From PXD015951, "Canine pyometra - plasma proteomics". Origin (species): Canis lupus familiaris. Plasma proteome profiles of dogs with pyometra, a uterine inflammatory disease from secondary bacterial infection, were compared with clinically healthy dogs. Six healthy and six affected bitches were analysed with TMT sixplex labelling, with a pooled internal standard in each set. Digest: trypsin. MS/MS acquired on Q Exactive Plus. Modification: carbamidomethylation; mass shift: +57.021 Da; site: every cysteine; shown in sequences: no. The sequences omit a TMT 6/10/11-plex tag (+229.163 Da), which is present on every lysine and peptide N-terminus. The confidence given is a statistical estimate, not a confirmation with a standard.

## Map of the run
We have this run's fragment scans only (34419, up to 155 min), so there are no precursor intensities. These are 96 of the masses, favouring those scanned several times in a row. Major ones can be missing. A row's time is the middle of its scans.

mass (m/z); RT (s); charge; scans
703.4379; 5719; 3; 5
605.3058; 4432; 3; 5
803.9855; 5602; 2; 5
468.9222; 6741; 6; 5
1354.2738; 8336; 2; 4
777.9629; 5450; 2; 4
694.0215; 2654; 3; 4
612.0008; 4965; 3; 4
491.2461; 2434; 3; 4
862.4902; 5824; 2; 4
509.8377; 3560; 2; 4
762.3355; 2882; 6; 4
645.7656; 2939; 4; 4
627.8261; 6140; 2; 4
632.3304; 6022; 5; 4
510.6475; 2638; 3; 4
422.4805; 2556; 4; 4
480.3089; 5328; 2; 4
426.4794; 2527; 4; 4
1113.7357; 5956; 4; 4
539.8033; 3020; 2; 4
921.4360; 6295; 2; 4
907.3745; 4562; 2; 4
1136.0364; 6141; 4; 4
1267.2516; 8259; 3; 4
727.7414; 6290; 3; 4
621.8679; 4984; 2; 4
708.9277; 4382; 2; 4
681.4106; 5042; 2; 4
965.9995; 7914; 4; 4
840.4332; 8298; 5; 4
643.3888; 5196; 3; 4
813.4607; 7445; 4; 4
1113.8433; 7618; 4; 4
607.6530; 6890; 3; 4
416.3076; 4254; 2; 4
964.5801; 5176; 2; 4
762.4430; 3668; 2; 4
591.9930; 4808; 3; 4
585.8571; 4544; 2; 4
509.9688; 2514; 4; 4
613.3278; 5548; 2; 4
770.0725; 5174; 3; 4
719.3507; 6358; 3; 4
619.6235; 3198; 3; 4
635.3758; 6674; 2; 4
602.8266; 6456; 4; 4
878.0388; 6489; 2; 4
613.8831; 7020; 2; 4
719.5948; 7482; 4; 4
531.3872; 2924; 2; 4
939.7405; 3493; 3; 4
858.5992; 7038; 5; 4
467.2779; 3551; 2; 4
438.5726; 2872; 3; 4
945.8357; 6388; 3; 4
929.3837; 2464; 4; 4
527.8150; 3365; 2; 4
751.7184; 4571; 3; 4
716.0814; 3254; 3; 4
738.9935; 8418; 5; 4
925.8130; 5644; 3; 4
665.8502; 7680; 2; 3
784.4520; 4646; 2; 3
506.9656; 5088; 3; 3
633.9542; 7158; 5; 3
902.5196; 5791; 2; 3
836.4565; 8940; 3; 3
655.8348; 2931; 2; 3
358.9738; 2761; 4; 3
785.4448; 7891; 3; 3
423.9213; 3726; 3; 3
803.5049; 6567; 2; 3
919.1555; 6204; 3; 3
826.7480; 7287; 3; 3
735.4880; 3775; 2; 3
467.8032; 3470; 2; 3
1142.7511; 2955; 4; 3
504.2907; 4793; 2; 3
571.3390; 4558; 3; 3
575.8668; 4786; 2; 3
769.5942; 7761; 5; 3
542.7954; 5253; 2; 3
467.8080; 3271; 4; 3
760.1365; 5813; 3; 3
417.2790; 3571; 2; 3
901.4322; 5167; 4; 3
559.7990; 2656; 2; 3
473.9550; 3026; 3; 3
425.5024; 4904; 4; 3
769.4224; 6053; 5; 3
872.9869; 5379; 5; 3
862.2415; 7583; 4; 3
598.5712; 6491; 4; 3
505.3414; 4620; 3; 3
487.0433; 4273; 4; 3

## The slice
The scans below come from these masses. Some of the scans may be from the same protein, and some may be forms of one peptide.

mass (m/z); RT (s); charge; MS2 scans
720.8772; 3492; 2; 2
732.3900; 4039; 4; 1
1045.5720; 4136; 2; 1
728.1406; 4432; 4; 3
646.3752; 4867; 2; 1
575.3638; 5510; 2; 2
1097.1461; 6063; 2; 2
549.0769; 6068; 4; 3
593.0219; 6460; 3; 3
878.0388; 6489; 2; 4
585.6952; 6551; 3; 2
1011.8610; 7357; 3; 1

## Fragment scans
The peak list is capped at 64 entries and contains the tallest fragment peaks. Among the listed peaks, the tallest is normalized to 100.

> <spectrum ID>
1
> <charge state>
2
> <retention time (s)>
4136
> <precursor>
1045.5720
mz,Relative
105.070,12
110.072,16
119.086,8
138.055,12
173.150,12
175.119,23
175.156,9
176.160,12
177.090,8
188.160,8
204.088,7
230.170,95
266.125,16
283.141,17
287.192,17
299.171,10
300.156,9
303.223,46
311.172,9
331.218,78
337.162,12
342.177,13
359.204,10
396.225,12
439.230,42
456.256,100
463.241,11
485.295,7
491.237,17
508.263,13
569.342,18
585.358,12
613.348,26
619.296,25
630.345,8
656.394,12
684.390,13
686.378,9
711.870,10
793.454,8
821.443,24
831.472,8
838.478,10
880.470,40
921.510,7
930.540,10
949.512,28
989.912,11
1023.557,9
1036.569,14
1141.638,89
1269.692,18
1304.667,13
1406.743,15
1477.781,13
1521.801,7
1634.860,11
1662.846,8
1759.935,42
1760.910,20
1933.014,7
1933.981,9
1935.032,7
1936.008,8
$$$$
Peaks accounted for: 175.12 y1 +R | 359.20 y3 +PS | 456.26 y4 +P | 569.34 y5 +L | 831.47 y7 +YV | 930.54 y8 +V | 1141.64 y10 +PN | 1269.69 y11 +Q | 1406.74 y12 +H | 1477.78 y13 +A | 1662.85 y15 +GQ | 1759.94 y16 +P | 880.47 y16(2+) | 331.22 b1 +T | 485.30 b3 +PG | 613.35 b4 +Q | 684.39 b5 +A | 821.44 b6 +H | 949.51 b7 +Q | 630.35 b10(2+) +PNV | 711.87 b11(2+) +Y | 1521.80 b12 +V | 1634.86 b13 +L | 342.18 y3-17 | 439.23 y4-17 | 303.22 a1 | 585.36 a4 | 656.39 a5 | 793.45 a6 | 921.51 a7 | 1036.57 parent-18(2+) | 266.13 int. HQ | 283.14 int. PGQ | 311.17 int. PNV | 337.16 int. QAH | 491.24 int. PGQAH | 619.30 int. PGQAHQ | 110.07 imm(H) | 230.17 tag ion
Suggested sequence: TPGQAHQPNVYVLPPSR, probability 99%
Protein: Ig-like domain-containing protein (A0A8I3P2N6)

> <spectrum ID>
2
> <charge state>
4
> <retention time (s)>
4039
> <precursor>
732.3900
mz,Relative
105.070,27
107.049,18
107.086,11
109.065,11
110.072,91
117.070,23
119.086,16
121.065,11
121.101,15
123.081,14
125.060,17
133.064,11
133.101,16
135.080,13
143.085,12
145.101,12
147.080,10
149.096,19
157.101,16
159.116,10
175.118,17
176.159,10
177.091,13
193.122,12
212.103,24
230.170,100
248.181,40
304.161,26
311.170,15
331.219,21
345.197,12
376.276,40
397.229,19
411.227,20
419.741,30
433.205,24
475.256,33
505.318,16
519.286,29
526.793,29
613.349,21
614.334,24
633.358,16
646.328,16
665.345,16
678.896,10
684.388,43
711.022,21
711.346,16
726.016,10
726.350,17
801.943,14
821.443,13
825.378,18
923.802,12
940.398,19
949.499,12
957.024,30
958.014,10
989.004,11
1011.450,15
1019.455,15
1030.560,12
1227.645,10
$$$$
Peaks accounted for: 376.28 y1 +K | 646.33 y9(2+) | 331.22 b1 +T | 613.35 b4 +PGQ | 684.39 b5 +A | 821.44 b6 +H | 411.23 b6(2+) | 949.50 b7 +Q | 475.26 b7(2+) | 1227.65 y9-64 | 311.17 int. PNV | 110.07 imm(H) | 230.17 tag ion
Suggested sequence: TPGQAHQPNVYVLPPSRDEM(ox)SK picked at isotope +1, probability 70%; TPGQAHQPNVYVLP(ox)PSRDEMSK picked at isotope +1, probability 10%; TPGQAHQPNVYVLPP(ox)SRDEMSK picked at isotope +1, probability 10%
The site of the modification is ambiguous.
Protein: Ig-like domain-containing protein (A0A8I3P2N6)

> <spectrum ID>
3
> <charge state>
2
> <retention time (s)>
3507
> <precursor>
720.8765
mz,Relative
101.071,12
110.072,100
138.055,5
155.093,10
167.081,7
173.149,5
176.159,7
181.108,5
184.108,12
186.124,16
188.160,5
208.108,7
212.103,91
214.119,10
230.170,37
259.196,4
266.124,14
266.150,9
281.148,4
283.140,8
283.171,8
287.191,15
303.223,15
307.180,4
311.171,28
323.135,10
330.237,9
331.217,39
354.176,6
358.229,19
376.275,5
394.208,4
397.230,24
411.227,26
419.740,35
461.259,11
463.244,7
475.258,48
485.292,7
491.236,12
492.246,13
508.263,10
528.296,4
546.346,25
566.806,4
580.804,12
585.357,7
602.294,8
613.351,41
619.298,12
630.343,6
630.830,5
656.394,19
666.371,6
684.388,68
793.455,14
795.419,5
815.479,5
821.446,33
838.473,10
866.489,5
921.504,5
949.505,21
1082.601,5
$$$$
Against scan 1, the neutral mass is about 649.39 Da lighter. Recurring here: scan 1's b1, b3, b4, b5, b6, b7 and b10(2+). Moved by the same mass: that scan's y8 to 281.15 (y2 here), y10 to 492.25 (y4 here).
Peaks accounted for: 281.15 y2 +VY | 492.25 y4 +PN | 331.22 b1 +T | 485.29 b3 +PG | 613.35 b4 +Q | 684.39 b5 +A | 821.45 b6 +H | 411.23 b6(2+) | 949.51 b7 +Q | 475.26 b7(2+) | 580.80 b9(2+) +PN | 630.34 b10(2+) +V | 666.37 b5-18 | 303.22 a1 | 585.36 a4 | 656.39 a5 | 793.46 a6 | 184.11 int. PN-28 | 186.12 int. NV-28 | 212.10 int. PN | 214.12 int. NV | 266.12 int. HQ | 283.14 int. PGQ | 311.17 int. PNV | 354.18 int. PGQA | 491.24 int. PGQAH | 619.30 int. PGQAHQ | 101.07 imm(Q) | 110.07 imm(H) | 230.17 tag ion
Suggested sequence: TPGQAHQPNVY, probability 99%
Protein: Ig-like domain-containing protein (A0A8I3P2N6)

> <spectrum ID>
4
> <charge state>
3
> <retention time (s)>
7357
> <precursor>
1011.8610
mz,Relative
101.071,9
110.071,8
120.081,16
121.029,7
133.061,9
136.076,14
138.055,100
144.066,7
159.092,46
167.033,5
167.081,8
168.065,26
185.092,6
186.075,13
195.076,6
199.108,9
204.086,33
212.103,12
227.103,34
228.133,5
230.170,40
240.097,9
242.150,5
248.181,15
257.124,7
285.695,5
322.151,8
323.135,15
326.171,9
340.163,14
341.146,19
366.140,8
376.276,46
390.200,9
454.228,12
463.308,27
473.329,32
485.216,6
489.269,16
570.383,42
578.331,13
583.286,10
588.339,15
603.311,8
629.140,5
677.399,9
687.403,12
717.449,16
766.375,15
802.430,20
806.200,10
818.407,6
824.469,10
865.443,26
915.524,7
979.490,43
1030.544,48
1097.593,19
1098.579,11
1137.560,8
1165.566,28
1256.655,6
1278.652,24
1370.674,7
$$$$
Peaks accounted for: 376.28 y1 +K | 463.31 y2 +S | 578.33 y3 +D | 677.40 y4 +V | 824.47 y5 +F | 1097.59 y7 +SW | 390.20 b1 +C | 489.27 b2 +V | 588.34 b3 +V | 687.40 b4 +V | 802.43 b5 +D | 915.52 b6 +L | 1030.54 b7 +D | 1256.66 b9 +PE | 1370.67 b10 +N | 1165.57 y18-17(2+) | 323.14 int. PEN-18 | 326.17 int. LDP | 341.15 int. PEN | 454.23 int. PEVQ | 101.07 imm(Q) | 120.08 imm(F) | 159.09 imm(W) | 230.17 tag ion
Suggested sequence: CVVVDLDPENPEVQISWFVDSK, probability 99%
Protein: Ig-like domain-containing protein (A0A8I3P2N6)

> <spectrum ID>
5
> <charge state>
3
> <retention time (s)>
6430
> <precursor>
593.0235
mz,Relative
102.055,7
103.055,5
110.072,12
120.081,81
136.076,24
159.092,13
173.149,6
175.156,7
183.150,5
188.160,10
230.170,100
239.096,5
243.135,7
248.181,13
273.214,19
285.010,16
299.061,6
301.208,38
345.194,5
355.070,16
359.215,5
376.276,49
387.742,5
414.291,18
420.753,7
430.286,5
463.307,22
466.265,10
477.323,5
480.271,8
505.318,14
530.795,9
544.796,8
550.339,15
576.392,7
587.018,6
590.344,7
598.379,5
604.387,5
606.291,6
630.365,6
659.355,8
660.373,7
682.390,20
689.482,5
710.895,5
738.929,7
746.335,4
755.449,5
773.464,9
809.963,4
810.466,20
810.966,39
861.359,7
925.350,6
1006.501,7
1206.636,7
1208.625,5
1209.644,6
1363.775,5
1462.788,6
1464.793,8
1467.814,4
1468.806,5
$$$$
Peaks accounted for: 376.28 y1 +K | 463.31 y2 +S | 576.39 y3 +I | 689.48 y4 +I | 420.75 y5(2+) +E(na) | 590.34 y8(2+) +PIE | 1363.78 y10 +PS | 682.39 y10(2+) | 738.93 y11(2+) +L | 301.21 b1 +A | 414.29 b2 +L | 598.38 b4 +PS | 273.21 a1 | 587.02 parent-18(3+) | 102.06 imm(E) | 230.17 tag ion
Suggested sequence: ALPSPIEEIISK plus a sodium ion in place of a proton (+21.982 Da), site not determined, probability 90%
Protein: Ig-like domain-containing protein (A0A8I3P2N6)

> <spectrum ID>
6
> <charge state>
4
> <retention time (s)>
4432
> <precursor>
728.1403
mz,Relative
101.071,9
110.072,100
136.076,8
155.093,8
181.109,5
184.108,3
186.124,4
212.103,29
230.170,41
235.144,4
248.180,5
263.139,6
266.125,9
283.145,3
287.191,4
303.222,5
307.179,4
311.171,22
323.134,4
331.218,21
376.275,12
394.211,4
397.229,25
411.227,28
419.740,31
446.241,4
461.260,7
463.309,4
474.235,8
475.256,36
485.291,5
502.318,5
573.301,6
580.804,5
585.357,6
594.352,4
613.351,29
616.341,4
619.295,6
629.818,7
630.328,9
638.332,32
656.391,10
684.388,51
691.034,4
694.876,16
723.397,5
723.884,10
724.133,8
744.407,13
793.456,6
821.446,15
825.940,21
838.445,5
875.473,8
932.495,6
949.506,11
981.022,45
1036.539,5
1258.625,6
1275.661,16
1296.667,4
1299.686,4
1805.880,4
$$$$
Relative to scan 1, this peptide measures about 819.40 Da heavier. Recurring here: scan 1's b1, b3, b4, b5, b6 and b7. Shifted by that mass: scan 1's y4 to 1275.66 (y9 here).
Peaks accounted for: 376.28 y1 +K | 463.31 y2 +S | 594.35 y3 +M | 723.40 y4 +E | 1275.66 y9 | 638.33 y9(2+) | 694.88 y10(2+) +L | 744.41 y11(2+) +V | 825.94 y12(2+) +Y | 875.47 y13(2+) +V | 932.50 y14(2+) +N | 981.02 y15(2+) +P | 331.22 b1 +T | 485.29 b3 +PG | 613.35 b4 +Q | 684.39 b5 +A | 821.45 b6 +H | 411.23 b6(2+) | 949.51 b7 +Q | 475.26 b7(2+) | 580.80 b9(2+) +PN | 1258.63 y9-17 | 629.82 y9-17(2+) | 1036.54 y16-17(2+) | 303.22 a1 | 585.36 a4 | 656.39 a5 | 793.46 a6 | 723.88 parent-17(4+) | 184.11 int. PN-28 | 212.10 int. PN | 235.14 int. VY-28 | 263.14 int. VY | 266.13 int. HQ | 311.17 int. PNV | 474.24 int. PNVY | 573.30 int. PNVYV | 619.30 int. PGQAHQ | 101.07 imm(Q) | 110.07 imm(H) | 136.08 imm(Y) | 230.17 tag ion | 724.13 parent-17(4+)+i
Suggested sequence: TPGQAHQPNVYVLPPSRDEMSK, probability 99%
Protein: Ig-like domain-containing protein (A0A8I3P2N6)

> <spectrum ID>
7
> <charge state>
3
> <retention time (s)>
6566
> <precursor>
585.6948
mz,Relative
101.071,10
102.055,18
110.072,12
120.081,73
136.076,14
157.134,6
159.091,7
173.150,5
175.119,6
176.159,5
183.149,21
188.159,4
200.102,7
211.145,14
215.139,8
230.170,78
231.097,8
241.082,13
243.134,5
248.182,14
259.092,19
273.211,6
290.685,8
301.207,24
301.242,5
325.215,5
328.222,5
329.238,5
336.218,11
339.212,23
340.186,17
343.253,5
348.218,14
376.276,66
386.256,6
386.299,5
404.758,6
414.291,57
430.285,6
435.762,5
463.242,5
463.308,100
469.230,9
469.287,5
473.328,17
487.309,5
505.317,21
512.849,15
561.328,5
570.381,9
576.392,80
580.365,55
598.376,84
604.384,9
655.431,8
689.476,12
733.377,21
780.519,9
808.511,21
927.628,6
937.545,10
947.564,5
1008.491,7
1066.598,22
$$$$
Compared with scan 5, this peptide measures about 21.99 Da lighter. Shared peaks include that scan's b1, b2, b4, y1, y2, y3 and y4.
Peaks accounted for: 376.28 y1 +K | 463.31 y2 +S | 576.39 y3 +I | 689.48 y4 +I | 947.56 y6 +EE | 301.21 b1 +A | 414.29 b2 +L | 598.38 b4 +PS | 808.51 b6 +PI | 1066.60 b8 +EE | 580.37 b4-18 | 273.21 a1 | 386.30 a2 | 570.38 a4 | 780.52 a6 | 183.15 int. LP-28 | 211.15 int. LP | 215.14 int. IE-28 | 231.10 int. EE-28 | 241.08 int. EE-18 | 243.13 int. IE | 259.09 int. EE | 340.19 int. PIE | 469.23 int. PIEE | 102.06 imm(E) | 230.17 tag ion
Suggested sequence: ALPSPIEEIISK, probability 99%
Protein: Ig-like domain-containing protein (A0A8I3P2N6)

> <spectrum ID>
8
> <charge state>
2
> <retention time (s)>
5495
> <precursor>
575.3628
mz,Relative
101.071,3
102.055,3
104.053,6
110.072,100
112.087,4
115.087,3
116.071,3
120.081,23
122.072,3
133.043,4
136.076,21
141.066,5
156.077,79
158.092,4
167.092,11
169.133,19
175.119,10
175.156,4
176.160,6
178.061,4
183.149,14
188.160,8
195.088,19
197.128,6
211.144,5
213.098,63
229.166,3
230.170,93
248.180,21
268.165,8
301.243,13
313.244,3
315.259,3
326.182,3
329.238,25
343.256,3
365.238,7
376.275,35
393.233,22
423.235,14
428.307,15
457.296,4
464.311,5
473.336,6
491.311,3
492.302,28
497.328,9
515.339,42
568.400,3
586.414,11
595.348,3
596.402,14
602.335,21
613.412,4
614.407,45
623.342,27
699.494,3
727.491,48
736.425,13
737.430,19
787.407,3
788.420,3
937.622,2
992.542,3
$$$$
Peaks accounted for: 156.08 y1 +H | 213.10 y2 +G | 326.18 y3 +I | 423.24 y4 +P | 329.24 b1 +V | 428.31 b2 +V | 515.34 b3 +S | 614.41 b4 +V | 727.49 b5 +L | 937.62 b7 +PI | 195.09 y2-18 | 497.33 b3-18 | 596.40 b4-18 | 301.24 a1 | 586.41 a4 | 699.49 a5 | 183.15 int. LP-28 | 211.14 int. LP | 268.17 int. PIG | 110.07 imm(H) | 230.17 tag ion
Suggested sequence: VVSVLPIGH, probability 99%
Protein: Ig-like domain-containing protein (A0A8I3P2N6)

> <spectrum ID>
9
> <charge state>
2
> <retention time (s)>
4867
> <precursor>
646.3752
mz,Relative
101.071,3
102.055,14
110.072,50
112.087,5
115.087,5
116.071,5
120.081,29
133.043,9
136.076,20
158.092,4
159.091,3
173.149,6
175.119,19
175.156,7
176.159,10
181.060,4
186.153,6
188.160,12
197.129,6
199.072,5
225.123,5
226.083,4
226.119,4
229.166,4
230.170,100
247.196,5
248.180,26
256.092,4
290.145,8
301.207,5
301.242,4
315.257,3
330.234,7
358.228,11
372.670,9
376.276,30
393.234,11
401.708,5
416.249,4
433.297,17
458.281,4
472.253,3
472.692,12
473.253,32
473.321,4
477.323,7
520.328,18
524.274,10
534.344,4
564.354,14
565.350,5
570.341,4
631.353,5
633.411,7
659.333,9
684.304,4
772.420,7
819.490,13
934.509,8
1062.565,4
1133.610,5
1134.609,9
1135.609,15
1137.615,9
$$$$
Peaks accounted for: 376.28 y1 +K | 433.30 y2 +G | 520.33 y3 +S | 633.41 y4 +L | 819.49 y5 +W | 934.51 y6 +D | 358.23 b1 +Q | 473.25 b2 +D | 659.33 b3 +W | 772.42 b4 +L | 330.23 a1 | 101.07 imm(Q) | 159.09 imm(W) | 230.17 tag ion
Suggested sequence: QDWLSGK, probability 99%
Protein: Ig-like domain-containing protein (A0A8I3P2N6)

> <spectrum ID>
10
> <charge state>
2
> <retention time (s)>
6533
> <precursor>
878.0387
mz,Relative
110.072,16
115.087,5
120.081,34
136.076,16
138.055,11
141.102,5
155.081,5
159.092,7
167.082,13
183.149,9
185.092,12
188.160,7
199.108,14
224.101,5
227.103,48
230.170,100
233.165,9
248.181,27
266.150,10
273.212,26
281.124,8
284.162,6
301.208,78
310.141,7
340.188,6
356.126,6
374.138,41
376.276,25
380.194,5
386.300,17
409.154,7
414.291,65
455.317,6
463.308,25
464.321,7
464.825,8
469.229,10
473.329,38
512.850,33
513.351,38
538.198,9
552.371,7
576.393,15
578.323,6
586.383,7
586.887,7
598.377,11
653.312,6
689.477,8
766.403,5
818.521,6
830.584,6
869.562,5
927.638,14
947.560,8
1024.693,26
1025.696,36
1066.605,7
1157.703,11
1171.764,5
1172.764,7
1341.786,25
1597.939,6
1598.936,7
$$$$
The same neutral mass as scan 7, in a different charge state. Recurring here: scan 7's b2, b4, b8, y1, y2, y3, y4 and y6.
Peaks accounted for: 376.28 y1 +K | 463.31 y2 +S | 576.39 y3 +I | 689.48 y4 +I | 818.52 y5 +E | 947.56 y6 +E | 1157.70 y8 +PI | 1341.79 y10 +PS | 301.21 b1 +A | 414.29 b2 +L | 598.38 b4 +PS | 1066.61 b8 | 273.21 a1 | 386.30 a2 | 340.19 int. PIE | 469.23 int. PIEE | 653.31 int. PSPIEE | 230.17 tag ion
Suggested sequence: ALPSPIEEIISK, probability 99%
Protein: Ig-like domain-containing protein (A0A8I3P2N6)

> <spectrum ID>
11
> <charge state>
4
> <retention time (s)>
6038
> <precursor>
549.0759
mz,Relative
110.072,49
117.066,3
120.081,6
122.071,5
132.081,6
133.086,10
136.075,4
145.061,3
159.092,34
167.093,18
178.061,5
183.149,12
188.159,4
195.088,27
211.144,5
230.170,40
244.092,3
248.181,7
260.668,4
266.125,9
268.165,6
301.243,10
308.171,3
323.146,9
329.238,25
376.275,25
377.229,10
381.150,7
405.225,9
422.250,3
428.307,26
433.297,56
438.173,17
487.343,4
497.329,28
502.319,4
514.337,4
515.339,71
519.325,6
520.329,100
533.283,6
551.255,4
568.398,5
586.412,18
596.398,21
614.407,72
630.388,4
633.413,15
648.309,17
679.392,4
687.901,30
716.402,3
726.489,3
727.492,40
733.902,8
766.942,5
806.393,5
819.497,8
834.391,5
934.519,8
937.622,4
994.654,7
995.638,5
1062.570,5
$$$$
Compared with scan 9, this peptide measures about 901.54 Da heavier. Shared peaks include scan 9's y1, y2, y3, y4, y5 and y6.
Peaks accounted for: 376.28 y1 +K | 433.30 y2 +G | 520.33 y3 +S | 260.67 y3(2+) | 633.41 y4 +L | 819.50 y5 +W | 934.52 y6 +D | 1062.57 y7 +Q | 733.90 y11(2+) | 329.24 b1 +V | 428.31 b2 +V | 515.34 b3 +S | 614.41 b4 +V | 727.49 b5 +L | 937.62 b7 +PI | 994.65 b8 +G | 630.39 b10(2+) +HQ | 687.90 b11(2+) +D | 502.32 y3-18 | 497.33 b3-18 | 596.40 b4-18 | 679.39 b11-17(2+) | 301.24 a1 | 487.34 a3 | 586.41 a4 | 117.07 int. SG-28 | 145.06 int. SG | 167.09 int. GH-28 | 183.15 int. LP-28 | 195.09 int. GH | 211.14 int. LP | 244.09 int. QD | 266.13 int. HQ | 268.17 int. PIG | 308.17 int. IGH | 323.15 int. GHQ | 381.15 int. HQD | 405.23 int. PIGH | 438.17 int. GHQD | 533.28 int. PIGHQ | 648.31 int. PIGHQD | 110.07 imm(H) | 159.09 imm(W) | 230.17 tag ion
Suggested sequence: VVSVLPIGHQDWLSGK, probability 99%
Protein: Ig-like domain-containing protein (A0A8I3P2N6)

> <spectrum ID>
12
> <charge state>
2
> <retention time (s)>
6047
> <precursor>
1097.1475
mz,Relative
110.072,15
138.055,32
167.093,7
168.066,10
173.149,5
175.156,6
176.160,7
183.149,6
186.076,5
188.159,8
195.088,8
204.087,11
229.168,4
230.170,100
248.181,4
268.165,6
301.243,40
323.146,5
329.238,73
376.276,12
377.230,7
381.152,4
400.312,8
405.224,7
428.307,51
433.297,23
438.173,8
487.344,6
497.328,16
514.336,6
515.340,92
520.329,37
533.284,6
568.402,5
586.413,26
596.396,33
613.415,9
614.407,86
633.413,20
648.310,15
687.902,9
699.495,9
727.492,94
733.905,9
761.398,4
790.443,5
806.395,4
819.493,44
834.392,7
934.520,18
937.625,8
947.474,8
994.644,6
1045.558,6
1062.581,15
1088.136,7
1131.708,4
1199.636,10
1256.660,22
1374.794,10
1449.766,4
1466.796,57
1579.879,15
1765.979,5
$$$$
The same neutral mass as scan 11, in a different charge state and at about the same time. The peaks in common include scan 11's y1, y2, y3, y4, y5, y6, y7 and y11(2+).
Peaks accounted for: 376.28 y1 +K | 433.30 y2 +G | 520.33 y3 +S | 633.41 y4 +L | 819.49 y5 +W | 934.52 y6 +D | 1062.58 y7 +Q | 1199.64 y8 +H | 1256.66 y9 +G | 1466.80 y11 +PI | 733.91 y11(2+) | 1579.88 y12 +L | 790.44 y12(2+) | 1765.98 y14 +SV | 329.24 b1 +V | 428.31 b2 +V | 515.34 b3 +S | 614.41 b4 +V | 727.49 b5 +L | 937.63 b7 +PI | 994.64 b8 +G | 1131.71 b9 +H | 1374.79 b11 +QD | 687.90 b11(2+) | 1045.56 y7-17 | 1449.77 y11-17 | 497.33 b3-18 | 596.40 b4-18 | 301.24 a1 | 400.31 a2 | 487.34 a3 | 586.41 a4 | 699.50 a5 | 1088.14 parent-18(2+) | 167.09 int. GH-28 | 195.09 int. GH | 268.17 int. PIG | 323.15 int. GHQ | 381.15 int. HQD | 405.22 int. PIGH | 438.17 int. GHQD | 533.28 int. PIGHQ | 648.31 int. PIGHQD | 110.07 imm(H) | 230.17 tag ion
Suggested sequence: VVSVLPIGHQDWLSGK, probability 99%
Protein: Ig-like domain-containing protein (A0A8I3P2N6)

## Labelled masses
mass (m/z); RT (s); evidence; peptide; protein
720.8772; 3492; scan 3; TPGQAHQPNVY; Ig-like domain-containing protein (A0A8I3P2N6)
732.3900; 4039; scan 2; TPGQAHQPNVYVLPPSRDEM(ox)SK picked at isotope +1 (site uncertain); Ig-like domain-containing protein (A0A8I3P2N6)
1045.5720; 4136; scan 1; TPGQAHQPNVYVLPPSR; Ig-like domain-containing protein (A0A8I3P2N6)
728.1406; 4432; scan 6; TPGQAHQPNVYVLPPSRDEMSK; Ig-like domain-containing protein (A0A8I3P2N6)
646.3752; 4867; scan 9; QDWLSGK; Ig-like domain-containing protein (A0A8I3P2N6)
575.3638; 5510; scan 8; VVSVLPIGH; Ig-like domain-containing protein (A0A8I3P2N6)
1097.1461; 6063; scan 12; VVSVLPIGHQDWLSGK; Ig-like domain-containing protein (A0A8I3P2N6)
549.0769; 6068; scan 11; VVSVLPIGHQDWLSGK; Ig-like domain-containing protein (A0A8I3P2N6)
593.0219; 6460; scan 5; ALPSPIEEIISK and a sodium ion in place of a proton (+21.982 Da), position not fixed by the fragments; Ig-like domain-containing protein (A0A8I3P2N6)
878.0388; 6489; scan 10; ALPSPIEEIISK; Ig-like domain-containing protein (A0A8I3P2N6)
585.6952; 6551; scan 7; ALPSPIEEIISK; Ig-like domain-containing protein (A0A8I3P2N6)
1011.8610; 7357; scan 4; CVVVDLDPENPEVQISWFVDSK; Ig-like domain-containing protein (A0A8I3P2N6)

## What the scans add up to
- Scans 1, 2, 3, 4, 5, 6, 7, 8, 9, 10, 11 and 12: 8 peptides of Ig-like domain-containing protein (A0A8I3P2N6). These scans cover residues 284-305, 325-340 and 350-383 of its 472 residues.